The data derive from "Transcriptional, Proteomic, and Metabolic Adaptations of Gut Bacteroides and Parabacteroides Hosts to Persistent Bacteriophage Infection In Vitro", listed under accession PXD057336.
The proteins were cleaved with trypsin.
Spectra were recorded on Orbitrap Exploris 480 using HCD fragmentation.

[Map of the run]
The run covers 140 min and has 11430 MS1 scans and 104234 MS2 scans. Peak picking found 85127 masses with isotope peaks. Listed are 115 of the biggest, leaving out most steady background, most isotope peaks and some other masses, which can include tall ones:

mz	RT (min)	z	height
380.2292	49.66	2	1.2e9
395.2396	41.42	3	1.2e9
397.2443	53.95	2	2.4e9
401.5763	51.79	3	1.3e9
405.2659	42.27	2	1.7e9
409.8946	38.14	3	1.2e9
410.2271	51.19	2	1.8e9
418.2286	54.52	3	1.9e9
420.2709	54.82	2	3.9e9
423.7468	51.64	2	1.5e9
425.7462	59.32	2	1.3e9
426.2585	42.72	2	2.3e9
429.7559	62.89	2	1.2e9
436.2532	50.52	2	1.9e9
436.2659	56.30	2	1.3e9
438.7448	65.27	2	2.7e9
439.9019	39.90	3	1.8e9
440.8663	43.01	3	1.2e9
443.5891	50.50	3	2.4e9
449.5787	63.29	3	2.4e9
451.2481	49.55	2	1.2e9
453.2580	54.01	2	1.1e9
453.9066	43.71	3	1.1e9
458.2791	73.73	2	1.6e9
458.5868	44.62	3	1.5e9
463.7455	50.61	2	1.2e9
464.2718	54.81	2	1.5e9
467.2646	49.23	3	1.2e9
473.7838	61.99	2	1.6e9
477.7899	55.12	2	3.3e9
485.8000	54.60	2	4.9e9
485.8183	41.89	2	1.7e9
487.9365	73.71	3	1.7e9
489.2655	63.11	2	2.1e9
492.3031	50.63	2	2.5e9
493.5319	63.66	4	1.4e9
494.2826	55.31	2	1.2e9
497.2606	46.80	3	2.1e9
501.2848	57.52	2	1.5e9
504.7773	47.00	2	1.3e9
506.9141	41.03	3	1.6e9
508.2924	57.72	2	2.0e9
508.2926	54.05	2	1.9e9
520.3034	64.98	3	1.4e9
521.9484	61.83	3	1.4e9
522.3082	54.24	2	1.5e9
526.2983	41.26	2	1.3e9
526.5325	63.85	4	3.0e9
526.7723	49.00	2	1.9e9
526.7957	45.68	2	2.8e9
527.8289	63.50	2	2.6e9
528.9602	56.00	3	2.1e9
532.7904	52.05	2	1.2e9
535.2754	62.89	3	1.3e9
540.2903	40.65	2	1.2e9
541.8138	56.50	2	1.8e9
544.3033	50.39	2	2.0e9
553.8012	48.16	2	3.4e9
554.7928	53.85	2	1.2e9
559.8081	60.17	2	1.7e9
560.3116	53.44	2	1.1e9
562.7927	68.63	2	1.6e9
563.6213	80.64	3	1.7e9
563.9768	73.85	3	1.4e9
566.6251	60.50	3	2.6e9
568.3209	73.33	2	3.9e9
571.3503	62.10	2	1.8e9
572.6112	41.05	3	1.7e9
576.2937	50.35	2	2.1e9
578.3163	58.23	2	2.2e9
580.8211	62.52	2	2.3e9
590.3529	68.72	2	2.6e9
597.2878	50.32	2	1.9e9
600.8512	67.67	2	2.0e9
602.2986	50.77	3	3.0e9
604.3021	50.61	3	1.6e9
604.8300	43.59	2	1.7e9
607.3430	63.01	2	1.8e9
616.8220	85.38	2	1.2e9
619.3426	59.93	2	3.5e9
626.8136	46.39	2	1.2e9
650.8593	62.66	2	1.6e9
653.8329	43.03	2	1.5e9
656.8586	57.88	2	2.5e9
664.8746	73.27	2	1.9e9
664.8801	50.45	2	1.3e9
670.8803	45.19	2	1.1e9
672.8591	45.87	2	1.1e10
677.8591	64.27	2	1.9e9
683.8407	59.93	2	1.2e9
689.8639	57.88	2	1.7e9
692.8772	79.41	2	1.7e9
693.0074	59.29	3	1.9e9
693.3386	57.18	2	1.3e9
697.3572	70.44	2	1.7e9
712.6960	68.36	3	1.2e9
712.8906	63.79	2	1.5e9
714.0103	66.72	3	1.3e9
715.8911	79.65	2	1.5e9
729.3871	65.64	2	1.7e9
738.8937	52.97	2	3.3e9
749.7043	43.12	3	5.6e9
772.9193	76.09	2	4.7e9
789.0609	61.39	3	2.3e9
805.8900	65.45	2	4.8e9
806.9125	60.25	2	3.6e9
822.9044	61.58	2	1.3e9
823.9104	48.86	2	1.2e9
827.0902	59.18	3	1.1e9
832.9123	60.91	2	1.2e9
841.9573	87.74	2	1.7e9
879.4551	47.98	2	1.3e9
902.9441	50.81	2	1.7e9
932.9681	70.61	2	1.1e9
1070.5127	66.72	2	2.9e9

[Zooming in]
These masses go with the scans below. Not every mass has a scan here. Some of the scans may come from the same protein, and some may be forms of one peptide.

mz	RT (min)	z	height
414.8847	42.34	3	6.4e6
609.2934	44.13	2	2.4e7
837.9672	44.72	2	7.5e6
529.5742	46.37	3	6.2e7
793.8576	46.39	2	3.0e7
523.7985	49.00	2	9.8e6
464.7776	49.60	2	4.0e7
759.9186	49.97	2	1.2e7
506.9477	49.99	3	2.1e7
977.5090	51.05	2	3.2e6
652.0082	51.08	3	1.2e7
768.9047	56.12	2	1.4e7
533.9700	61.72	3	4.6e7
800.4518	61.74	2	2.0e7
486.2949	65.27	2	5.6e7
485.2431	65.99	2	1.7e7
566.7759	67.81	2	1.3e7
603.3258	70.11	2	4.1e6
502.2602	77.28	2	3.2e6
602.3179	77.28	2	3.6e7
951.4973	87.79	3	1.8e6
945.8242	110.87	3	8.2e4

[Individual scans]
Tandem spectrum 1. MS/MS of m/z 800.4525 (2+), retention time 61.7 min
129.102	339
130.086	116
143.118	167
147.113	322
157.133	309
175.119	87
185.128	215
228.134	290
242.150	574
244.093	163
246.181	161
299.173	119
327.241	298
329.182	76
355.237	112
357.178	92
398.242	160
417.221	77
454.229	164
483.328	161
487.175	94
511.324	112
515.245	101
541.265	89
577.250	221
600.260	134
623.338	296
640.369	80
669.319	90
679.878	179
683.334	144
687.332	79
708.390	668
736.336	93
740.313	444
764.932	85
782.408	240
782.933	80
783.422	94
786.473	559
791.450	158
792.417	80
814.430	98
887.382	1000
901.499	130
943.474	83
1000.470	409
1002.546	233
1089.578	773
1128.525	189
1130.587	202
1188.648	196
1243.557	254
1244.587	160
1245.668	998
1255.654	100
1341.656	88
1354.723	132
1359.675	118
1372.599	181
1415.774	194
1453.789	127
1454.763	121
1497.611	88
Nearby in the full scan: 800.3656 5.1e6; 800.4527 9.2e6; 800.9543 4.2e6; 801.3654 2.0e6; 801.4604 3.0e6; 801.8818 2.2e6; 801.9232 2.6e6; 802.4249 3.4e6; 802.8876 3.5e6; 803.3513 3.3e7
Likeliest peptide: AIGIGVSTDPTKDVVK
Certainty: very strong
Could also be: none in contention
Source protein: Multidrug resistance protein MexB (mexB_1, A0A6N2TDG9, Bacteroides intestinalis)
Explained peaks: 147.11 -> y1, 246.18 -> y2, 786.47 -> y7, 901.50 -> y8, 1002.55 -> y9, 1089.58 -> y10, 1188.65 -> y11, 1245.67 -> y12, 623.34 -> y12^2, 679.88 -> y13^2, 1415.77 -> y14, 708.39 -> y14^2, 764.93 -> y15^2, 185.13 -> b2, 242.15 -> b3, 355.24 -> b4, 511.32 -> b6, 814.43 -> b9, 1255.65 -> b13, 1354.72 -> b14, 1453.79 -> b15, 129.10 -> y1-H2O, 130.09 -> y1-NH3, 327.24 -> y3-H2O, 157.13 -> a2, 483.33 -> a6, 791.45 -> parent-H2O^2, 640.37 -> int PTKDVV
Looks chimeric with: INEDQIFYC(cam)NQR, charge 2, m/z 800.36; its peaks: 175.12 -> y1, 228.13 -> b2, 357.18 -> b3, 417.22 -> y3, 577.25 -> y4, 600.26 -> b5, 740.31 -> y5, 887.38 -> y6, 1000.47 -> y7, 1128.53 -> y8, 1243.56 -> y9, 1372.60 -> y10

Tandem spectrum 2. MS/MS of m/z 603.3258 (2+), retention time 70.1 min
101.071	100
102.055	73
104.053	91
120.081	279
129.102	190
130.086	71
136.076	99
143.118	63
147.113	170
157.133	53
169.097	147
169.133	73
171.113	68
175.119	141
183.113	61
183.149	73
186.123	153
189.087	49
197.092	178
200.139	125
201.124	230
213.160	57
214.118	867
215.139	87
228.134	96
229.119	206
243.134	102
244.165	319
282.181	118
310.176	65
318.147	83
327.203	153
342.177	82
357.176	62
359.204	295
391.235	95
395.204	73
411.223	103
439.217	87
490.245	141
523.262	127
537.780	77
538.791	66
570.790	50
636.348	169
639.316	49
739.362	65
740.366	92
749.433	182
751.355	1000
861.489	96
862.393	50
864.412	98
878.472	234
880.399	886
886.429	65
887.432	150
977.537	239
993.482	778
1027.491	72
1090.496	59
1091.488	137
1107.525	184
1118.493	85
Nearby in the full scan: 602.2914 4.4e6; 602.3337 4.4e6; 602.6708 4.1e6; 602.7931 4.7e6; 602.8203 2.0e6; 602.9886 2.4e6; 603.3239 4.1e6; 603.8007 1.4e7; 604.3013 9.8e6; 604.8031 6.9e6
Likeliest peptide: EVVELIQGYR
Certainty: strong
Could also be: none in contention
Source protein: site-specific DNA-methyltransferase (adenine-specific) (GKD59_09700, A0A6I2MVL8, Parabacteroides distasonis)
Explained peaks: 175.12 -> y1, 395.20 -> y3, 523.26 -> y4, 636.35 -> y5, 749.43 -> y6, 878.47 -> y7, 977.54 -> y8, 229.12 -> b2, 310.18 -> b3-H2O, 439.22 -> b4-H2O, 102.06 -> a1, 201.12 -> a2, 101.07 -> imm. Q, 136.08 -> imm. Y
Looks chimeric with: VNLEFNMPSR, charge 2, m/z 603.80; its peaks: 214.12 -> b2, 327.20 -> b3, 359.20 -> y3, 490.25 -> y4, 751.36 -> y6, 880.40 -> y7, 993.48 -> y8, 1107.53 -> y9

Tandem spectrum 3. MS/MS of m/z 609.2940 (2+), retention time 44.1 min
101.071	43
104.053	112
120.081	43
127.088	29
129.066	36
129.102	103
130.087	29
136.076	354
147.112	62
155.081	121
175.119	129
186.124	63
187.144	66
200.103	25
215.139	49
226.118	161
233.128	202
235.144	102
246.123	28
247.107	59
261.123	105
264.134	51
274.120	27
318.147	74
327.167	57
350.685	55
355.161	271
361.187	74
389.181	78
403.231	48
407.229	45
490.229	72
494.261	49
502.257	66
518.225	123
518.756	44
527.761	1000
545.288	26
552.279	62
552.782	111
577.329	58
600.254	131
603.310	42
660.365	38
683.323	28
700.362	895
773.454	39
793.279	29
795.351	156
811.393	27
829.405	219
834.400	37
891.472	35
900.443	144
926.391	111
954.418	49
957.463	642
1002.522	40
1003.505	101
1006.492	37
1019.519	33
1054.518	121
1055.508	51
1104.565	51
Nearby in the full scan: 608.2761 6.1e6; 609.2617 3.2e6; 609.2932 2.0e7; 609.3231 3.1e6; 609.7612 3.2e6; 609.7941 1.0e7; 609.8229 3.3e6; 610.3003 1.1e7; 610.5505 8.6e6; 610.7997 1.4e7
Likeliest peptide: YPGAEPAEVER
Certainty: very strong
Could also be: none in contention
Source protein: Multidrug resistance protein MexB (mexB_1, A0A6N2TDG9, Bacteroides intestinalis)
Explained peaks: 175.12 -> y1, 403.23 -> y3, 603.31 -> y5, 700.36 -> y6, 350.69 -> y6^2, 829.41 -> y7, 900.44 -> y8, 957.46 -> y9, 1054.52 -> y10, 527.76 -> y10^2, 261.12 -> b2, 318.15 -> b3, 389.18 -> b4, 518.23 -> b5, 811.39 -> y7-H2O, 518.76 -> y10-H2O^2, 233.13 -> a2, 361.19 -> a4, 490.23 -> a5, 101.07 -> int GA-CO, 127.09 -> int PG-CO, 129.07 -> int GA, 155.08 -> int PG, 226.12 -> int PGA, 355.16 -> int PGAE, 136.08 -> imm. Y

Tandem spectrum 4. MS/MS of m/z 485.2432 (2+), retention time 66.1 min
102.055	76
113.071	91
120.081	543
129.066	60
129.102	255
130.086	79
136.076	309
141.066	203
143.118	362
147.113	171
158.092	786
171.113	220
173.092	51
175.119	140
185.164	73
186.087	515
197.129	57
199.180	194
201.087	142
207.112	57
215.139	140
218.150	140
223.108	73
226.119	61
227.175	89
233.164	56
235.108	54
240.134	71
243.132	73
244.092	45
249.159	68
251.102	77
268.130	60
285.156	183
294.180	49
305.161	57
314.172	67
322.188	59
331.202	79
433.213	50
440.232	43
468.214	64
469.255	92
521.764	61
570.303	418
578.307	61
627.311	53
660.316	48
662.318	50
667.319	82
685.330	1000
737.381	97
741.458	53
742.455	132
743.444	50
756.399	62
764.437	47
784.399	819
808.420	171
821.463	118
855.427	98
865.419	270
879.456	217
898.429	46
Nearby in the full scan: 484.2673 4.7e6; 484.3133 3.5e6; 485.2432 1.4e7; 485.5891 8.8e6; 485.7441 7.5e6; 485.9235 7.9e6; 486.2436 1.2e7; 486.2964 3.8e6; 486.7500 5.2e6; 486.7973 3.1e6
Likeliest peptide: NAVDTFFR
Certainty: very strong
Could also be: none in contention
Source protein: site-specific DNA-methyltransferase (adenine-specific) (GKD59_09700, A0A6I2MVL8, Parabacteroides distasonis)
Explained peaks: 175.12 -> y1, 322.19 -> y2, 469.26 -> y3, 570.30 -> y4, 685.33 -> y5, 784.40 -> y6, 186.09 -> b2, 285.16 -> b3, 305.16 -> y2-NH3, 667.32 -> y5-H2O, 268.13 -> b3-NH3, 158.09 -> a2, 143.12 -> int AV-CO, 171.11 -> int AV, 120.08 -> imm. F

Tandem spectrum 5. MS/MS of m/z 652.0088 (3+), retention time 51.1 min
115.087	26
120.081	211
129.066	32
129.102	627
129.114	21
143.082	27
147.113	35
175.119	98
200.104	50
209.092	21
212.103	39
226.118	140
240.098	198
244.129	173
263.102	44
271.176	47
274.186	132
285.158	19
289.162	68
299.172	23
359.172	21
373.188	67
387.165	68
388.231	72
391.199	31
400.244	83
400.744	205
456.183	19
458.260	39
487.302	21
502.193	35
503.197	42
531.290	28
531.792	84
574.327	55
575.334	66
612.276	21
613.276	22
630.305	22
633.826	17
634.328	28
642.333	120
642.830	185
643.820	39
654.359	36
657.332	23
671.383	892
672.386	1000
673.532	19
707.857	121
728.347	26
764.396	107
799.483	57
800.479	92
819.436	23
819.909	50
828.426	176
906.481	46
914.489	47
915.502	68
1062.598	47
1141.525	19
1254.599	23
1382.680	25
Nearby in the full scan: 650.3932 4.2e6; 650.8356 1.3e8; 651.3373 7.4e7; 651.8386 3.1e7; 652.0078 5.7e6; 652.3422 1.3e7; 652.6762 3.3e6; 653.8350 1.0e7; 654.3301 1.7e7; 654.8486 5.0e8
Likeliest peptide: AAGVQITSNNRPGELGDVR
Certainty: strong
Could also be: none in contention
Source protein: TonB-dependent receptor (DWW10_22780, A0A412XTH1, Bacteroides intestinalis)
Explained peaks: 175.12 -> y1, 274.19 -> y2, 657.33 -> y12^2, 707.86 -> y13^2, 764.40 -> y14^2, 828.43 -> y15^2, 906.48 -> y17^2, 143.08 -> b2, 200.10 -> b3, 299.17 -> b4, 633.83 -> b13^2, 728.35 -> y7-NH3, 819.44 -> y15-H2O^2, 819.91 -> y15-NH3^2, 115.09 -> a2, 271.18 -> a4, 129.11 -> imm. R

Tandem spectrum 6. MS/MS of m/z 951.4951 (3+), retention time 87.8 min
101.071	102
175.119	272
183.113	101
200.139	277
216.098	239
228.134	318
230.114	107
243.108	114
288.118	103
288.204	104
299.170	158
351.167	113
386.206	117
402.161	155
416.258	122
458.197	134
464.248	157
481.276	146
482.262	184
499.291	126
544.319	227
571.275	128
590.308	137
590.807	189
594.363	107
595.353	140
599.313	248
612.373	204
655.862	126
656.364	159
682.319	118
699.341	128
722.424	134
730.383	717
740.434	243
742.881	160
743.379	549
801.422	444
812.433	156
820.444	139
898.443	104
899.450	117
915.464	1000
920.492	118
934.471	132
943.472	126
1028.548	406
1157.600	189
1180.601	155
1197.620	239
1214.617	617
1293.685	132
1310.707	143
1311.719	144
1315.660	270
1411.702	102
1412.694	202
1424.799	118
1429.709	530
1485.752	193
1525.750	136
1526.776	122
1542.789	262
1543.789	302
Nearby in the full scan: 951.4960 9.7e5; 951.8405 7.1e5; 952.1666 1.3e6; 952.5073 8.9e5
Likeliest peptide: QVASLLQSQNQIINTGEINAGEQQLR
Certainty: strong
Could also be: none in contention
Source protein: Multidrug resistance protein MexB (mexB_1, A0A6N2TDG9, Bacteroides intestinalis)
Explained peaks: 175.12 -> y1, 288.20 -> y2, 416.26 -> y3, 544.32 -> y4, 730.38 -> y6, 801.42 -> y7, 915.46 -> y8, 1028.55 -> y9, 1157.60 -> y10, 1214.62 -> y11, 1315.66 -> y12, 1429.71 -> y13, 1542.79 -> y14, 228.13 -> b2, 299.17 -> b3, 386.21 -> b4, 499.29 -> b5, 612.37 -> b6, 740.43 -> b7, 1197.62 -> b11, 1310.71 -> b12, 898.44 -> y8-NH3, 1411.70 -> y13-H2O, 1412.69 -> y13-NH3, 1525.75 -> y14-NH3, 481.28 -> b5-H2O, 482.26 -> b5-NH3, 594.36 -> b6-H2O, 595.35 -> b6-NH3, 722.42 -> b7-H2O, 1180.60 -> b11-NH3, 1293.69 -> b12-NH3, 101.07 -> a1, 200.14 -> a2, 216.10 -> int QS, 243.11 -> int QN, 288.12 -> int TGE, 402.16 -> int NTGE, 458.20 -> int QSQN, 899.45 -> y8-NH3 M+1, 1311.72 -> b12 M+1, 1543.79 -> y14 M+1

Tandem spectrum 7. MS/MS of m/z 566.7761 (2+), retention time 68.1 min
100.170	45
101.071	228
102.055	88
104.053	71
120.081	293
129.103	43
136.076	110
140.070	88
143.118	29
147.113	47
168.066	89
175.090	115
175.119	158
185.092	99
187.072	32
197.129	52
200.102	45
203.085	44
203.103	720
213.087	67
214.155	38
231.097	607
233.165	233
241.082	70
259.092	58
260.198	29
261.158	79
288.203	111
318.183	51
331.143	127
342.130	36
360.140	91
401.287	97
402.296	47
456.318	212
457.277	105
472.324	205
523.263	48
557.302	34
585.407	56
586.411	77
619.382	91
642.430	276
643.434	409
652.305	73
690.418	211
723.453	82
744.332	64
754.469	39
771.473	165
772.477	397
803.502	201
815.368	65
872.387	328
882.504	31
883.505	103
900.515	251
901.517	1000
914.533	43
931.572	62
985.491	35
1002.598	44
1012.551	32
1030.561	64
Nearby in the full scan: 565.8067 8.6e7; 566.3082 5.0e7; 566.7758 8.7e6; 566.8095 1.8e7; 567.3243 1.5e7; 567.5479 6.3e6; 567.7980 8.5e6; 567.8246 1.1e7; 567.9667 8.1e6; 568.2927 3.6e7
Likeliest peptide: FLGYEFSNR
Certainty: very strong
Could also be: none in contention
Source protein: site-specific DNA-methyltransferase (adenine-specific) (GKD59_09700, A0A6I2MVL8, Parabacteroides distasonis)
Explained peaks: 175.12 -> y1, 523.26 -> y4, 652.31 -> y5, 815.37 -> y6, 872.39 -> y7, 261.16 -> b2, 318.18 -> b3, 233.17 -> a2, 102.06 -> imm. E, 120.08 -> imm. F, 136.08 -> imm. Y
Looks chimeric with: TEEEGLALIR, charge 2, m/z 565.81; its peaks: 231.10 -> b2, 288.20 -> y2, 360.14 -> b3, 401.29 -> y3, 472.32 -> y4, 585.41 -> y5, 642.43 -> y6, 771.47 -> y7, 900.52 -> y8

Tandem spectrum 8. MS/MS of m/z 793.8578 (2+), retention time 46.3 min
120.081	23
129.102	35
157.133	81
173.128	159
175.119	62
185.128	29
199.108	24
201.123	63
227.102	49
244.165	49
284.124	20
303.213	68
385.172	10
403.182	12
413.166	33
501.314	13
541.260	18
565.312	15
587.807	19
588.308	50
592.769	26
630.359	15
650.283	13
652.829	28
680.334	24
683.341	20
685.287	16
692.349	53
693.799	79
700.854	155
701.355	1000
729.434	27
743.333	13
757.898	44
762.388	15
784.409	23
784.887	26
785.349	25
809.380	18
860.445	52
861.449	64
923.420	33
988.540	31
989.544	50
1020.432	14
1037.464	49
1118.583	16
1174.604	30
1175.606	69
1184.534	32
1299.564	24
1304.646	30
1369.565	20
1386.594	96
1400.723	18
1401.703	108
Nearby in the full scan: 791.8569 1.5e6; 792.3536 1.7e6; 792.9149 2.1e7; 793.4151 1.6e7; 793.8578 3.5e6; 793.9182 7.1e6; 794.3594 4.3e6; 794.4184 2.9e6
Likeliest peptide: TVSDFNNEDFDKR
Certainty: very strong
Could also be: none in contention
Source protein: site-specific DNA-methyltransferase (adenine-specific) (GKD59_09700, A0A6I2MVL8, Parabacteroides distasonis)
Explained peaks: 175.12 -> y1, 303.21 -> y2, 565.31 -> y4, 680.33 -> y5, 809.38 -> y6, 923.42 -> y7, 1037.46 -> y8, 1184.53 -> y9, 592.77 -> y9^2, 1299.56 -> y10, 650.28 -> y10^2, 1386.59 -> y11, 693.80 -> y11^2, 743.33 -> y12^2, 201.12 -> b2, 403.18 -> b4, 1020.43 -> y8-NH3, 1369.57 -> y11-NH3, 685.29 -> y11-NH3^2, 385.17 -> b4-H2O, 173.13 -> a2, 785.35 -> parent-NH3^2, 120.08 -> imm. F
Looks chimeric with: ALPEGEKTEENVLR, charge 2, m/z 792.91; its peaks: 185.13 -> b2, 501.31 -> y4, 630.36 -> y5, 860.45 -> y7, 988.54 -> y8, 1174.60 -> y10

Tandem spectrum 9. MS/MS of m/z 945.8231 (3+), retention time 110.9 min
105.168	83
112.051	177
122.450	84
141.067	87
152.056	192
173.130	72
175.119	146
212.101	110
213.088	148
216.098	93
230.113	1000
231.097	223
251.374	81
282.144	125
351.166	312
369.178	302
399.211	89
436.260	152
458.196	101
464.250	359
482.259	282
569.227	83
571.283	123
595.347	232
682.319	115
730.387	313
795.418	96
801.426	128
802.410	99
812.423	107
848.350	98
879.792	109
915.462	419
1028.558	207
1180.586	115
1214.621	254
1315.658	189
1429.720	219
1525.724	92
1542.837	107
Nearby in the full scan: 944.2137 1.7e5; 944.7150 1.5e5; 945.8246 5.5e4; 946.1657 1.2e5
Against scan 6, this peptide measures about 17.02 Da lighter. Recurring here: that scan's y1, y6, y7, y8, y9, y11, y12 and y13. Shifted by that mass: that scan's b6 to 595.35, b11 to 1180.59.
Likeliest peptide: (pyro)-QVASLLQSQNQIINTGEINAGEQQLR
Certainty: very strong
Could also be: none in contention
Source protein: Multidrug resistance protein MexB (mexB_1, A0A6N2TDG9, Bacteroides intestinalis)
Explained peaks: 175.12 -> y1, 730.39 -> y6, 801.43 -> y7, 915.46 -> y8, 1028.56 -> y9, 1214.62 -> y11, 1315.66 -> y12, 1429.72 -> y13, 282.14 -> b3, 369.18 -> b4, 482.26 -> b5, 595.35 -> b6, 1180.59 -> b11, 351.17 -> b4-H2O, 464.25 -> b5-H2O, 216.10 -> int QS

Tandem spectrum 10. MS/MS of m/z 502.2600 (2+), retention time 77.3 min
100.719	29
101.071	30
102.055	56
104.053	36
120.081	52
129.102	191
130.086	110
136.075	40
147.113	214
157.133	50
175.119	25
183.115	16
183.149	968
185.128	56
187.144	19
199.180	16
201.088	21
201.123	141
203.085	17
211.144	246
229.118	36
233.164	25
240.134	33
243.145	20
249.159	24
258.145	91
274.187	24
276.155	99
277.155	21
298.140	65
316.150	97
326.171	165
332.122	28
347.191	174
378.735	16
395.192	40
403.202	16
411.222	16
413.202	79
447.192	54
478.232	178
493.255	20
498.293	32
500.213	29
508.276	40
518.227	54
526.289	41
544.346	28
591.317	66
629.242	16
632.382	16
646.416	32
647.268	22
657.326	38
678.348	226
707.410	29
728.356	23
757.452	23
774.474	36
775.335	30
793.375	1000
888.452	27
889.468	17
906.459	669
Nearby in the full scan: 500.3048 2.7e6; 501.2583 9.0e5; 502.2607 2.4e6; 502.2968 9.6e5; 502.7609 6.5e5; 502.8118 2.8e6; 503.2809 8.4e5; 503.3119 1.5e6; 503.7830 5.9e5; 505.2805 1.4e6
Likeliest peptide: PLDSIMAEK
Certainty: very strong
Could also be: none in contention
Source protein: site-specific DNA-methyltransferase (adenine-specific) (GKD59_09700, A0A6I2MVL8, Parabacteroides distasonis)
Explained peaks: 147.11 -> y1, 276.16 -> y2, 347.19 -> y3, 478.23 -> y4, 591.32 -> y5, 678.35 -> y6, 793.38 -> y7, 906.46 -> y8, 211.14 -> b2, 326.17 -> b3, 413.20 -> b4, 526.29 -> b5, 657.33 -> b6, 129.10 -> y1-H2O, 130.09 -> y1-NH3, 258.15 -> y2-H2O, 888.45 -> y8-H2O, 395.19 -> b4-H2O, 508.28 -> b5-H2O, 183.15 -> a2, 498.29 -> a5, 493.26 -> parent-H2O^2, 183.12 -> int SI-H2O, 201.09 -> int AE, 201.12 -> int SI, 203.09 -> int MA, 229.12 -> int LD, 298.14 -> int LDS-H2O, 316.15 -> int LDS, 403.20 -> int SIMA, 447.19 -> int DSIM, 102.06 -> imm. E, 104.05 -> imm. M

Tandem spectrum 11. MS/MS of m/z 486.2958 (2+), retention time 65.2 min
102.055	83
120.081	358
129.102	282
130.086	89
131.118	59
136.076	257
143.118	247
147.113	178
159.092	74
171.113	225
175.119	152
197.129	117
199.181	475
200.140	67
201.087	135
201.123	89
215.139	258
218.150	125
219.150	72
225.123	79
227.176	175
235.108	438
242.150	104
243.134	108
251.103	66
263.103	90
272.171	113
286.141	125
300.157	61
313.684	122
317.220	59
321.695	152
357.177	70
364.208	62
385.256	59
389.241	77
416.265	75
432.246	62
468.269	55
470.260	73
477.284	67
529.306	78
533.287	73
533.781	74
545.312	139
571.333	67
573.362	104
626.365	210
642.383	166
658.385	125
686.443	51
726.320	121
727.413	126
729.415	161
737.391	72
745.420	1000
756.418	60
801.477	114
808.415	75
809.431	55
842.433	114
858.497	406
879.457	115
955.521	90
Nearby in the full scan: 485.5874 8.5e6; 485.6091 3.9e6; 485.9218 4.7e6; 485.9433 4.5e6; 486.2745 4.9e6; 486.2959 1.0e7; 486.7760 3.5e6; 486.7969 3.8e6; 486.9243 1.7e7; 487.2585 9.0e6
Likeliest peptide: LGDIAIIEK
Certainty: strong
Could also be: none in contention
Source protein: Multidrug resistance protein MexB (mexB_1, A0A6N2TDG9, Bacteroides intestinalis)
Explained peaks: 147.11 -> y1, 389.24 -> y3, 573.36 -> y5, 686.44 -> y6, 801.48 -> y7, 858.50 -> y8, 171.11 -> b2, 286.14 -> b3, 470.26 -> b5, 129.10 -> y1-H2O, 130.09 -> y1-NH3, 143.12 -> a2, 477.28 -> parent-H2O^2, 102.06 -> imm. E
Looks chimeric with: DFLQLDTPPEKR, charge 3, m/z 486.92; its peaks: 175.12 -> y1, 263.10 -> b2, 626.37 -> y5, 727.41 -> y6, 842.43 -> y7, 955.52 -> y8

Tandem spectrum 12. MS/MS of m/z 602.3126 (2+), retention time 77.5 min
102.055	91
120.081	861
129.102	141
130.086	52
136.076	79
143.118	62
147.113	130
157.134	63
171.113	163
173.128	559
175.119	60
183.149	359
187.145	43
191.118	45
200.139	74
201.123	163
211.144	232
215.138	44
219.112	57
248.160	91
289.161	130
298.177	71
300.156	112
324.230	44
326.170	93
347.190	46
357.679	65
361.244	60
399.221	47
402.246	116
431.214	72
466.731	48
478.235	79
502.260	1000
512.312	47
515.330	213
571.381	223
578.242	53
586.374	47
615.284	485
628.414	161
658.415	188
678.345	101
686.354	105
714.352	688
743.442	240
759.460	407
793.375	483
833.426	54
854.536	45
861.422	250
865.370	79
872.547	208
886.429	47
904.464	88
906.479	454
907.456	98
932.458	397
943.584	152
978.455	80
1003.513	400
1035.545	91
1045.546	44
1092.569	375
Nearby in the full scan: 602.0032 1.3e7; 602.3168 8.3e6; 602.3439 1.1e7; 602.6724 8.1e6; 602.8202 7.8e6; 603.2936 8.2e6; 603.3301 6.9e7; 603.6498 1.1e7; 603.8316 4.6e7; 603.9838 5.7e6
Relative to scan 10, the neutral mass is about 200.11 Da heavier. The two peak together, so the shorter may have broken off the longer in the ion source. Recurring here: scan 10's y1, y3, y4, y6 and y7.
Likeliest peptide: SLPLDSIMAEK
Certainty: strong
Could also be: none in contention
Source protein: site-specific DNA-methyltransferase (adenine-specific) (GKD59_09700, A0A6I2MVL8, Parabacteroides distasonis)
Explained peaks: 147.11 -> y1, 347.19 -> y3, 478.24 -> y4, 678.35 -> y6, 793.38 -> y7, 1003.51 -> y9, 502.26 -> y9^2, 201.12 -> b2, 298.18 -> b3, 129.10 -> y1-H2O, 130.09 -> y1-NH3, 173.13 -> a2, 324.23 -> int LPL, 326.17 -> int PLD, 102.06 -> imm. E
Looks chimeric with: RTNGGEVFALTSPLITK, charge 3, m/z 602.00; its peaks: 248.16 -> y2, 361.24 -> y3, 571.38 -> y5, 615.28 -> b6, 658.42 -> y6, 714.35 -> b7, 759.46 -> y7, 861.42 -> b8, 872.55 -> y8, 932.46 -> b9, 943.58 -> y9, 1045.55 -> b10

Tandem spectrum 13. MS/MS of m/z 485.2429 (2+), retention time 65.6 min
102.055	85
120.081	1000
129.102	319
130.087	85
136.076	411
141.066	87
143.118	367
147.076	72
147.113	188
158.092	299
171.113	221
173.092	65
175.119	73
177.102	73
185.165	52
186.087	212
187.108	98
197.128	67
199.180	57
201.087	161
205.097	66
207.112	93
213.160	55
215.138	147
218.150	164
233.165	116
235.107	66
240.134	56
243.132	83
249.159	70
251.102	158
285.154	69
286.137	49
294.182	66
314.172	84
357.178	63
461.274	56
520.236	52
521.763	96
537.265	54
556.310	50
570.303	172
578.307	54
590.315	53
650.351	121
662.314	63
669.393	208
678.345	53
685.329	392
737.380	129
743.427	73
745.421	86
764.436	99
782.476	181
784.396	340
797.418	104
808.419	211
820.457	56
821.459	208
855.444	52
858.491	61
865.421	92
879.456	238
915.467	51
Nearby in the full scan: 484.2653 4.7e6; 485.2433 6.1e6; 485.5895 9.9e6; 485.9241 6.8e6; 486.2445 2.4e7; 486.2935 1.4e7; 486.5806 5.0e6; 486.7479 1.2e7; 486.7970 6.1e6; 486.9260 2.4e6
The same precursor as scan 4 and at about the same time. Shared peaks include that scan's b2, b3, y1, y4, y5 and y6.
Likeliest peptide: NAVDTFFR
Certainty: very strong
Could also be: none in contention
Source protein: site-specific DNA-methyltransferase (adenine-specific) (GKD59_09700, A0A6I2MVL8, Parabacteroides distasonis)
Explained peaks: 175.12 -> y1, 570.30 -> y4, 685.33 -> y5, 784.40 -> y6, 186.09 -> b2, 285.15 -> b3, 158.09 -> a2, 286.14 -> int AVD, 120.08 -> imm. F
Looks chimeric with: VAELYAAFEKDAK, charge 3, m/z 485.59; its peaks: 147.11 -> y1, 171.11 -> b2, 218.15 -> y2, 461.27 -> y4, 590.32 -> y5, 737.38 -> y6, 808.42 -> y7, 879.46 -> y8

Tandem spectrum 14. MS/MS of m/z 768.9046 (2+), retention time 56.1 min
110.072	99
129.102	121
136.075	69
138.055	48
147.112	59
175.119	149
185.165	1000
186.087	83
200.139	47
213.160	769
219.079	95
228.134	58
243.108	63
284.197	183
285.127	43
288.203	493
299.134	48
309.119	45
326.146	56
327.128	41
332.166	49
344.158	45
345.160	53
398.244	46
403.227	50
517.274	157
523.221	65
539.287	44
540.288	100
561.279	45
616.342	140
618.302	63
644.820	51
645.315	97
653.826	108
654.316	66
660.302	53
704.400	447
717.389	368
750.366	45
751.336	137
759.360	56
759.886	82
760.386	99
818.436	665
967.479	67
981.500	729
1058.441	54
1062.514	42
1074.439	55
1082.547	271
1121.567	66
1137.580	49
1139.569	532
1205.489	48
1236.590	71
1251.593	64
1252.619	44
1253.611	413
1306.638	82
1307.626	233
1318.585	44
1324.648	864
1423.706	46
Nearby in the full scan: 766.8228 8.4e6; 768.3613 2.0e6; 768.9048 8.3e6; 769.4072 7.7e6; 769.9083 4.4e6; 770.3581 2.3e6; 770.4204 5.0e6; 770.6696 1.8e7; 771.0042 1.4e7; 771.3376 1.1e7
Likeliest peptide: IVANGTYTTVNDIR
Certainty: very strong
Could also be: none in contention
Source protein: Multidrug resistance protein MexB (mexB_1, A0A6N2TDG9, Bacteroides intestinalis)
Explained peaks: 175.12 -> y1, 288.20 -> y2, 403.23 -> y3, 517.27 -> y4, 616.34 -> y5, 717.39 -> y6, 818.44 -> y7, 981.50 -> y8, 1082.55 -> y9, 1139.57 -> y10, 1253.61 -> y11, 1324.65 -> y12, 1423.71 -> y13, 213.16 -> b2, 284.20 -> b3, 398.24 -> b4, 1121.57 -> y10-H2O, 561.28 -> y10-H2O^2, 1236.59 -> y11-NH3, 618.30 -> y11-H2O^2, 1306.64 -> y12-H2O, 1307.63 -> y12-NH3, 653.83 -> y12-H2O^2, 654.32 -> y12-NH3^2, 539.29 -> b6-NH3, 185.17 -> a2, 760.39 -> parent-NH3^2, 186.09 -> int AN, 243.11 -> int ANG, 344.16 -> int ANGT, 136.08 -> imm. Y

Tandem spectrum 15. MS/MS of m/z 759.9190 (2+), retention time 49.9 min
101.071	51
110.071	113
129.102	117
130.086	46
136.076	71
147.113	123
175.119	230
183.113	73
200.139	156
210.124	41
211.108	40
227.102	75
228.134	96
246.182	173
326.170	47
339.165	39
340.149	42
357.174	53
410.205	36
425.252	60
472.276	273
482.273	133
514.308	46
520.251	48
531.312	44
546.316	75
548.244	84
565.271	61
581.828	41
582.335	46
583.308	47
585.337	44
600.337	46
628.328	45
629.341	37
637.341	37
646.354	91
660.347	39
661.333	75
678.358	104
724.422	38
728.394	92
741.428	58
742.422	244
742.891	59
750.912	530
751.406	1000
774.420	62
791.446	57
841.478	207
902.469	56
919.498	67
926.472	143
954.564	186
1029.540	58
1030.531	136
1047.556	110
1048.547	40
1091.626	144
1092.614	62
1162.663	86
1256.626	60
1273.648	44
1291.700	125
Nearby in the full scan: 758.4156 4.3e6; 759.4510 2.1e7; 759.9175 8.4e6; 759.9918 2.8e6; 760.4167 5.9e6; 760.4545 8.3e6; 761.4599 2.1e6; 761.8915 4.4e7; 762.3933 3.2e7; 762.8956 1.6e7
Likeliest peptide: QVEAHLLQQPEVK
Certainty: very strong
Could also be: none in contention
Source protein: Multidrug resistance protein MexB (mexB_1, A0A6N2TDG9, Bacteroides intestinalis)
Explained peaks: 147.11 -> y1, 246.18 -> y2, 472.28 -> y4, 600.34 -> y5, 728.39 -> y6, 841.48 -> y7, 954.56 -> y8, 1091.63 -> y9, 546.32 -> y9^2, 1162.66 -> y10, 581.83 -> y10^2, 1291.70 -> y11, 646.35 -> y11^2, 228.13 -> b2, 357.17 -> b3, 565.27 -> b5, 678.36 -> b6, 791.45 -> b7, 919.50 -> b8, 1047.56 -> b9, 1273.65 -> b11, 637.34 -> b11^2, 129.10 -> y1-H2O, 130.09 -> y1-NH3, 582.34 -> y5-H2O, 583.31 -> y5-NH3, 210.12 -> b2-H2O, 211.11 -> b2-NH3, 339.17 -> b3-H2O, 340.15 -> b3-NH3, 410.21 -> b4-H2O, 548.24 -> b5-NH3, 660.35 -> b6-H2O, 661.33 -> b6-NH3, 774.42 -> b7-NH3, 902.47 -> b8-NH3, 1029.54 -> b9-H2O, 1030.53 -> b9-NH3, 1256.63 -> b11-NH3, 628.33 -> b11-H2O^2, 101.07 -> a1, 200.14 -> a2, 750.91 -> parent-H2O^2, 751.41 -> parent-NH3^2, 227.10 -> int PE, 326.17 -> int PEV, 110.07 -> imm. H

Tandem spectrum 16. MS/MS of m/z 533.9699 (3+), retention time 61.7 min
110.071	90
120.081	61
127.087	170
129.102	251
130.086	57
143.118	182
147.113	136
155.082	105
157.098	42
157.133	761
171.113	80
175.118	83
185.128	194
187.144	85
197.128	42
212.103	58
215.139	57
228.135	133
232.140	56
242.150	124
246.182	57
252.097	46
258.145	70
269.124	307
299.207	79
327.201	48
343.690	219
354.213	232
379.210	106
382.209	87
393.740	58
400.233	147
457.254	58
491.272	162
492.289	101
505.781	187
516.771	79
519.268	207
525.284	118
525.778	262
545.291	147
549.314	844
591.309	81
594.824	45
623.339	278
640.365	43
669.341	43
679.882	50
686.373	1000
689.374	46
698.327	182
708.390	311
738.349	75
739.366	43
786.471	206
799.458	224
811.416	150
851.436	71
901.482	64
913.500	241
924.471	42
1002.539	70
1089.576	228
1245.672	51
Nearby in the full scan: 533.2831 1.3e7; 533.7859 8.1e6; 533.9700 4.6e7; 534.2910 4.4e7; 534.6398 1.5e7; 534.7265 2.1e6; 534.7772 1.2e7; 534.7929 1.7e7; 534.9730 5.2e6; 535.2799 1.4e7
Same neutral mass as scan 1, in a different charge state and at about the same time. The peaks in common include scan 1's y2, y7, y9, y10, y12, y12^2, y13^2 and y14^2.
Likeliest peptide: AIGIGVSTDPTKDVVK
Certainty: very strong
Could also be: none in contention
Source protein: Multidrug resistance protein MexB (mexB_1, A0A6N2TDG9, Bacteroides intestinalis)
Explained peaks: 147.11 -> y1, 246.18 -> y2, 786.47 -> y7, 393.74 -> y7^2, 1002.54 -> y9, 1089.58 -> y10, 545.29 -> y10^2, 594.82 -> y11^2, 1245.67 -> y12, 623.34 -> y12^2, 679.88 -> y13^2, 708.39 -> y14^2, 185.13 -> b2, 242.15 -> b3, 129.10 -> y1-H2O, 130.09 -> y1-NH3, 669.34 -> b14-NH3^2, 157.13 -> a2, 228.14 -> int GIG, 327.20 -> int PTK, 640.37 -> int PTKDVV

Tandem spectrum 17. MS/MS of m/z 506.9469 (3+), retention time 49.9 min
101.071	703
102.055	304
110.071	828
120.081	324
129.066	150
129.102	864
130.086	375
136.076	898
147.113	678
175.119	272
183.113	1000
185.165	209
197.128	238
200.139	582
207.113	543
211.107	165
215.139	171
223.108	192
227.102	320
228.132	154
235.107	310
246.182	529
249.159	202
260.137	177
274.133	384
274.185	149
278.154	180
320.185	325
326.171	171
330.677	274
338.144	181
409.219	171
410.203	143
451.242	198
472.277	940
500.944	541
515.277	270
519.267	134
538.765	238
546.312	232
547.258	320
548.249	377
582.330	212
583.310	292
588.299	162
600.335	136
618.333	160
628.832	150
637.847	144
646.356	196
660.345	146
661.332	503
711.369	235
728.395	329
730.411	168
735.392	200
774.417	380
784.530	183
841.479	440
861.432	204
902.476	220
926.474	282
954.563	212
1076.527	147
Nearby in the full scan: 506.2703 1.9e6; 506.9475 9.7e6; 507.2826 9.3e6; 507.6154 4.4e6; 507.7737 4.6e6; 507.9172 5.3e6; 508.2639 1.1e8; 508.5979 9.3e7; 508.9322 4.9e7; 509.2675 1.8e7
The same neutral mass as scan 15, in a different charge state and at about the same time. Recurring here: that scan's y2, y4, y5, y6, y7, y8, y9^2 and y11^2.
Likeliest peptide: QVEAHLLQQPEVK
Certainty: very strong
Could also be: none in contention
Source protein: Multidrug resistance protein MexB (mexB_1, A0A6N2TDG9, Bacteroides intestinalis)
Explained peaks: 147.11 -> y1, 246.18 -> y2, 472.28 -> y4, 600.34 -> y5, 728.40 -> y6, 841.48 -> y7, 954.56 -> y8, 546.31 -> y9^2, 646.36 -> y11^2, 228.13 -> b2, 129.10 -> y1-H2O, 130.09 -> y1-NH3, 582.33 -> y5-H2O, 583.31 -> y5-NH3, 711.37 -> y6-NH3, 637.85 -> y11-NH3^2, 211.11 -> b2-NH3, 410.20 -> b4-H2O, 547.26 -> b5-H2O, 548.25 -> b5-NH3, 274.13 -> b5-H2O^2, 660.35 -> b6-H2O, 661.33 -> b6-NH3, 330.68 -> b6-H2O^2, 774.42 -> b7-NH3, 902.48 -> b8-NH3, 515.28 -> b9-H2O^2, 101.07 -> a1, 200.14 -> a2, 500.94 -> parent-H2O^3, 227.10 -> int PE, 326.17 -> int PEV, 338.14 -> int EAH, 102.06 -> imm. E, 110.07 -> imm. H

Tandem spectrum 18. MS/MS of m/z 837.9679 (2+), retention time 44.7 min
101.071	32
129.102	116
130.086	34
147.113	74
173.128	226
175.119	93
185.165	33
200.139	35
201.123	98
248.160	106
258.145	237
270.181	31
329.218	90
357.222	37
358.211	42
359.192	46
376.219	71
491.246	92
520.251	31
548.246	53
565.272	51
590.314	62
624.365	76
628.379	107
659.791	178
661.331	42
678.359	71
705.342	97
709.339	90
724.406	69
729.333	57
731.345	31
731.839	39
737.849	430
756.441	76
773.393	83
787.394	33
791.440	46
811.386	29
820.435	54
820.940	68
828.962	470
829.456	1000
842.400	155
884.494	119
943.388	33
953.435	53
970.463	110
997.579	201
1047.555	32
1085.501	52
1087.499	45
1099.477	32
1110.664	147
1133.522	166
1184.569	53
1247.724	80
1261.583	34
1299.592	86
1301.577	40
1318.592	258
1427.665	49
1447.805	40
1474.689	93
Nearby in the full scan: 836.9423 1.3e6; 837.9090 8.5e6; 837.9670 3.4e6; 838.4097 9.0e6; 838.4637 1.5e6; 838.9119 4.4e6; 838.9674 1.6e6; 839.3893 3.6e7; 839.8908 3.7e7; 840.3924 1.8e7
Relative to scan 15, the neutral mass is about 156.10 Da heavier. Recurring here: scan 15's b5, b6, b7 and b9. Shifted by that mass: that scan's y4 to 628.38 (y5 here), y5 to 756.44 (y6 here), y6 to 884.49 (y7 here), y7 to 997.58 (y8 here), y8 to 1110.66 (y9 here).
Likeliest peptide: QVEAHLLQQPEVKR
Certainty: very strong
Could also be: none in contention
Source protein: Multidrug resistance protein MexB (mexB_1, A0A6N2TDG9, Bacteroides intestinalis)
Explained peaks: 175.12 -> y1, 628.38 -> y5, 756.44 -> y6, 884.49 -> y7, 997.58 -> y8, 1110.66 -> y9, 1247.72 -> y10, 624.37 -> y10^2, 1447.81 -> y12, 724.41 -> y12^2, 565.27 -> b5, 678.36 -> b6, 791.44 -> b7, 1047.56 -> b9, 548.25 -> b5-NH3, 661.33 -> b6-NH3, 101.07 -> a1, 200.14 -> a2, 828.96 -> parent-H2O^2, 829.46 -> parent-NH3^2
Looks chimeric with: SIGVGQYQHDVDQTK, charge 2, m/z 837.90; its peaks: 147.11 -> y1, 201.12 -> b2, 248.16 -> y2, 258.15 -> b3, 376.22 -> y3, 491.25 -> y4, 590.31 -> y5, 705.34 -> y6, 842.40 -> y7, 970.46 -> y8, 1085.50 -> b10, 1133.52 -> y9, 1184.57 -> b11, 1261.58 -> y10, 1299.59 -> b12, 1427.67 -> b13, 1474.69 -> y13

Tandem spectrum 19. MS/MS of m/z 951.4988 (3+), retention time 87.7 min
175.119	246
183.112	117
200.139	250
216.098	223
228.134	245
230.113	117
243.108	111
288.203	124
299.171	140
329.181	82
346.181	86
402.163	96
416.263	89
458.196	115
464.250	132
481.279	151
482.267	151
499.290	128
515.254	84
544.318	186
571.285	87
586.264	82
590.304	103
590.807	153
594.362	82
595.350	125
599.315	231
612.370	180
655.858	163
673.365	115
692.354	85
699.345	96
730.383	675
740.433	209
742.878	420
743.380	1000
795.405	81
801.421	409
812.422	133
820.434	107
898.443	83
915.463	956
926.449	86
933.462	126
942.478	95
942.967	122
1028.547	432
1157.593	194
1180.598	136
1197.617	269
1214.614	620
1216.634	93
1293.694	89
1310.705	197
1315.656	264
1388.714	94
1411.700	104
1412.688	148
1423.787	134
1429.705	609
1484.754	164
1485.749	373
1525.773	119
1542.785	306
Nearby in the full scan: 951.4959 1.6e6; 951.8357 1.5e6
Same precursor as scan 6 and at about the same time. Recurring here: that scan's y7, y8, y9, y10, y11, y12, y13 and y14.
Likeliest peptide: QVASLLQSQNQIINTGEINAGEQQLR
Certainty: very strong
Could also be: none in contention
Source protein: Multidrug resistance protein MexB (mexB_1, A0A6N2TDG9, Bacteroides intestinalis)
Explained peaks: 175.12 -> y1, 288.20 -> y2, 416.26 -> y3, 544.32 -> y4, 673.37 -> y5, 730.38 -> y6, 801.42 -> y7, 915.46 -> y8, 1028.55 -> y9, 1157.59 -> y10, 1214.61 -> y11, 1315.66 -> y12, 1429.71 -> y13, 1542.79 -> y14, 228.13 -> b2, 299.17 -> b3, 499.29 -> b5, 612.37 -> b6, 740.43 -> b7, 1197.62 -> b11, 1310.71 -> b12, 1423.79 -> b13, 898.44 -> y8-NH3, 1411.70 -> y13-H2O, 1412.69 -> y13-NH3, 1525.77 -> y14-NH3, 481.28 -> b5-H2O, 594.36 -> b6-H2O, 595.35 -> b6-NH3, 1180.60 -> b11-NH3, 200.14 -> a2, 216.10 -> int QS, 243.11 -> int QN, 329.18 -> int LQS, 402.16 -> int NTGE, 458.20 -> int QSQN

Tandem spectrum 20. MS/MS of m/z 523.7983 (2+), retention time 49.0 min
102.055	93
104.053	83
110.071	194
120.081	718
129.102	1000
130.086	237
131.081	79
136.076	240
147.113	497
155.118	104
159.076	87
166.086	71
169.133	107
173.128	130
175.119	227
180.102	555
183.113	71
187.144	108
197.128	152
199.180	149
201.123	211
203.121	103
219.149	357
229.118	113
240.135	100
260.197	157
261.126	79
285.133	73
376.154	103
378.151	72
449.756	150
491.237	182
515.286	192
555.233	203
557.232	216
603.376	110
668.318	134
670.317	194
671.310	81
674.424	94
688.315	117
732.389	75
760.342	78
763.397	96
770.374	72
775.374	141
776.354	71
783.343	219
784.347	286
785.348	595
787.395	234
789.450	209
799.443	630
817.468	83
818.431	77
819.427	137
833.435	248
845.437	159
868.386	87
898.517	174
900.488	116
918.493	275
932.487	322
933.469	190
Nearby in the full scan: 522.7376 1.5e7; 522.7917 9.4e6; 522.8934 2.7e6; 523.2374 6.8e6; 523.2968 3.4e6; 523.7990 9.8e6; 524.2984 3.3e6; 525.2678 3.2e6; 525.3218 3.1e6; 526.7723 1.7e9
Likeliest peptide: KEDAPFVIK
Certainty: very strong
Could also be: none in contention
Source protein: Multidrug resistance protein MexB (mexB_1, A0A6N2TDG9, Bacteroides intestinalis)
Explained peaks: 147.11 -> y1, 260.20 -> y2, 674.42 -> y6, 789.45 -> y7, 918.49 -> y8, 787.40 -> b7, 900.49 -> b8, 129.10 -> y1-H2O, 130.09 -> y1-NH3, 240.14 -> b2-H2O, 670.32 -> b6-H2O, 671.31 -> b6-NH3, 770.37 -> b7-NH3, 515.29 -> parent-NH3^2, 102.06 -> imm. E, 120.08 -> imm. F
Looks chimeric with: LM(ox)DIGC(cam)YR, charge 2, m/z 522.24; its peaks: 175.12 -> y1, 261.13 -> b2, 376.15 -> b3, 555.23 -> y4, 668.32 -> y5, 783.34 -> y6

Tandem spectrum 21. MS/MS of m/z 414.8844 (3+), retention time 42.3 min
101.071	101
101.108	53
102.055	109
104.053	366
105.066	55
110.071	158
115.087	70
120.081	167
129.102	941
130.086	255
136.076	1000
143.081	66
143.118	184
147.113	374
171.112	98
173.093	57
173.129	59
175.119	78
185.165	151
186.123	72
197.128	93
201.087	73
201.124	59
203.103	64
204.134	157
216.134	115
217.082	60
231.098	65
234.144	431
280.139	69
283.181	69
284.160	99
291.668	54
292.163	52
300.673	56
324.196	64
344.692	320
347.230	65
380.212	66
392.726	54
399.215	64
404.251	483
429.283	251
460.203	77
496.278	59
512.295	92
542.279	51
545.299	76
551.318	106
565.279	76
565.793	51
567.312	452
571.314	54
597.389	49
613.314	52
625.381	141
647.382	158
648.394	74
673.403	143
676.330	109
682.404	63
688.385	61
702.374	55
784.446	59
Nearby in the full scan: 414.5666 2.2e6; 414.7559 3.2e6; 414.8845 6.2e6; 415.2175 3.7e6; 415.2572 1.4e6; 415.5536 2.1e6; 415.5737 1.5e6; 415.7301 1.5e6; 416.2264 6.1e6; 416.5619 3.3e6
Likeliest peptide: IKSESMYGLSK
Certainty: very strong
Could also be: none in contention
Source protein: Multidrug resistance protein MexB (mexB_1, A0A6N2TDG9, Bacteroides intestinalis)
Explained peaks: 147.11 -> y1, 234.14 -> y2, 347.23 -> y3, 404.25 -> y4, 567.31 -> y5, 284.16 -> y5^2, 565.28 -> y10^2, 545.30 -> b5, 676.33 -> b6, 129.10 -> y1-H2O, 130.09 -> y1-NH3, 216.13 -> y2-H2O, 143.12 -> int GL-CO, 171.11 -> int GL, 173.13 -> int LS-CO, 201.12 -> int LS, 217.08 -> int SE, 101.11 -> imm. K, 102.06 -> imm. E, 104.05 -> imm. M, 136.08 -> imm. Y

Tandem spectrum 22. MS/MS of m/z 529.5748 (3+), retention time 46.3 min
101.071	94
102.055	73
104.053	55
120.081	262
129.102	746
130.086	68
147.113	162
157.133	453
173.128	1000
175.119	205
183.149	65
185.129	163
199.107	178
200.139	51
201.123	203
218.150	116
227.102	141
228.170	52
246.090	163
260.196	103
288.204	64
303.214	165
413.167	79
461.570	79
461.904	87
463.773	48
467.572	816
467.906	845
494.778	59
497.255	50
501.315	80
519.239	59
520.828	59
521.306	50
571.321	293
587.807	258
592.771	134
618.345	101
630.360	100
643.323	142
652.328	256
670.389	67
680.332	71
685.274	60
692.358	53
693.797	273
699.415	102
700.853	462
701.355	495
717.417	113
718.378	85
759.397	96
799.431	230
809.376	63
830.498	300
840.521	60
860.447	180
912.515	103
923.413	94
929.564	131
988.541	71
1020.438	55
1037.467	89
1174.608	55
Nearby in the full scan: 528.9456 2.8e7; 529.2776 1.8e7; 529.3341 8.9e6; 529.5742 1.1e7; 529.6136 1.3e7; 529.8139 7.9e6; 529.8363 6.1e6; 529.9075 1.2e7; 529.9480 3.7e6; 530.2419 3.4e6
Same neutral mass as scan 8, in a different charge state and at about the same time. The peaks in common include that scan's y1, y2, y5, y6, y7, y8, y9^2 and y11^2.
Likeliest peptide: TVSDFNNEDFDKR
Certainty: very strong
Could also be: none in contention
Source protein: site-specific DNA-methyltransferase (adenine-specific) (GKD59_09700, A0A6I2MVL8, Parabacteroides distasonis)
Explained peaks: 175.12 -> y1, 303.21 -> y2, 680.33 -> y5, 809.38 -> y6, 923.41 -> y7, 1037.47 -> y8, 519.24 -> y8^2, 592.77 -> y9^2, 693.80 -> y11^2, 201.12 -> b2, 1020.44 -> y8-NH3, 685.27 -> y11-NH3^2, 173.13 -> a2, 102.06 -> imm. E, 120.08 -> imm. F
Looks chimeric with: ALPEGEKTEENVLR, charge 3, m/z 528.94; its peaks: 185.13 -> b2, 288.20 -> y2, 501.32 -> y4, 630.36 -> y5, 759.40 -> y6, 860.45 -> y7, 988.54 -> y8, 1174.61 -> y10

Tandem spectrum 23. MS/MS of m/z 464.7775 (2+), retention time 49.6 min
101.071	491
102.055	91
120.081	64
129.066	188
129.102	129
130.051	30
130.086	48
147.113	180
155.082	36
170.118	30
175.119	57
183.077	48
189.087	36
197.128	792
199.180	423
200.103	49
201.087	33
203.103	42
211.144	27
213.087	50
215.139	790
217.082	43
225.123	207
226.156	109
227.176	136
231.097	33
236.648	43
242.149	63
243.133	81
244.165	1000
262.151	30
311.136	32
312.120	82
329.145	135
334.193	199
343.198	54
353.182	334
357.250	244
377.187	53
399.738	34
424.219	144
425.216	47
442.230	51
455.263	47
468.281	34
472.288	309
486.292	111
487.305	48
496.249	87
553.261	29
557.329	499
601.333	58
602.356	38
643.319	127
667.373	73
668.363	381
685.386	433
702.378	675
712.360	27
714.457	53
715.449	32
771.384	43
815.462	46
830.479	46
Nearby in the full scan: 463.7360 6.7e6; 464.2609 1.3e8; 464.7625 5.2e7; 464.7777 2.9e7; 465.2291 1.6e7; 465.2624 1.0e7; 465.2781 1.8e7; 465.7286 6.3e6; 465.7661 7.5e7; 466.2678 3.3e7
Likeliest peptide: LITEPISR
Certainty: strong
Could also be: none in contention
Source protein: Multidrug resistance protein MexB (mexB_1, A0A6N2TDG9, Bacteroides intestinalis)
Explained peaks: 175.12 -> y1, 262.15 -> y2, 472.29 -> y4, 236.65 -> y4^2, 601.33 -> y5, 702.38 -> y6, 815.46 -> y7, 227.18 -> b2, 455.26 -> y4-NH3, 199.18 -> a2, 102.06 -> imm. E
Looks chimeric with: EIQAELPK, charge 2, m/z 464.26; its peaks: 147.11 -> y1, 243.13 -> b2, 244.17 -> y2, 357.25 -> y3, 442.23 -> b4, 486.29 -> y4, 557.33 -> y5, 685.39 -> y6

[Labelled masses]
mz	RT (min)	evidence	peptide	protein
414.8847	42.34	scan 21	IKSESMYGLSK	Multidrug resistance protein MexB (A0A6N2TDG9)
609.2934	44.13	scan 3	YPGAEPAEVER	Multidrug resistance protein MexB (A0A6N2TDG9)
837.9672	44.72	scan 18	QVEAHLLQQPEVKR	Multidrug resistance protein MexB (A0A6N2TDG9)
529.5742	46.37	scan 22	TVSDFNNEDFDKR	site-specific DNA-methyltransferase (adenine-specific) (A0A6I2MVL8)
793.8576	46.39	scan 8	TVSDFNNEDFDKR	site-specific DNA-methyltransferase (adenine-specific) (A0A6I2MVL8)
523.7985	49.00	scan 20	KEDAPFVIK	Multidrug resistance protein MexB (A0A6N2TDG9)
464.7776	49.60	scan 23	LITEPISR	Multidrug resistance protein MexB (A0A6N2TDG9)
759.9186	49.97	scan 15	QVEAHLLQQPEVK	Multidrug resistance protein MexB (A0A6N2TDG9)
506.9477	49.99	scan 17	QVEAHLLQQPEVK	Multidrug resistance protein MexB (A0A6N2TDG9)
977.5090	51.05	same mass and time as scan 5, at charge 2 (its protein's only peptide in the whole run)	AAGVQITSNNRPGELGDVR	TonB-dependent receptor (A0A412XTH1) (rests on one peptide)
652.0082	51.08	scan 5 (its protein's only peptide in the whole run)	AAGVQITSNNRPGELGDVR	TonB-dependent receptor (A0A412XTH1) (rests on one peptide)
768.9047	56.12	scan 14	IVANGTYTTVNDIR	Multidrug resistance protein MexB (A0A6N2TDG9)
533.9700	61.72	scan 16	AIGIGVSTDPTKDVVK	Multidrug resistance protein MexB (A0A6N2TDG9)
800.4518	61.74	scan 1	AIGIGVSTDPTKDVVK	Multidrug resistance protein MexB (A0A6N2TDG9)
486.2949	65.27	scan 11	LGDIAIIEK	Multidrug resistance protein MexB (A0A6N2TDG9)
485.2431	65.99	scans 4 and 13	NAVDTFFR	site-specific DNA-methyltransferase (adenine-specific) (A0A6I2MVL8)
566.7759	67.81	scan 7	FLGYEFSNR	site-specific DNA-methyltransferase (adenine-specific) (A0A6I2MVL8)
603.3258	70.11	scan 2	EVVELIQGYR	site-specific DNA-methyltransferase (adenine-specific) (A0A6I2MVL8)
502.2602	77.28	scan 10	PLDSIMAEK	site-specific DNA-methyltransferase (adenine-specific) (A0A6I2MVL8)
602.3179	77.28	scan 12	SLPLDSIMAEK	site-specific DNA-methyltransferase (adenine-specific) (A0A6I2MVL8)
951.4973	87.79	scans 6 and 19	QVASLLQSQNQIINTGEINAGEQQLR	Multidrug resistance protein MexB (A0A6N2TDG9)
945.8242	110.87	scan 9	(pyro)-QVASLLQSQNQIINTGEINAGEQQLR	Multidrug resistance protein MexB (A0A6N2TDG9)

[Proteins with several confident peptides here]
- Scans 1, 3, 6, 9, 11, 14, 15, 16, 17, 18, 19, 20, 21 and 23: 10 peptides of Multidrug resistance protein MexB (mexB_1, A0A6N2TDG9, Bacteroides intestinalis). These scans cover residues 35-43, 51-69, 80-90, 204-243, 256-264, 281-296 and 576-589 of its 1010 residues.
- Scans 2, 4, 7, 8, 10, 12, 13 and 22: 6 peptides of site-specific DNA-methyltransferase (adenine-specific) (GKD59_09700, A0A6I2MVL8, Parabacteroides distasonis). These scans cover residues 305-317, 364-373, 415-425, 672-679 and 779-787 of its 1225 residues.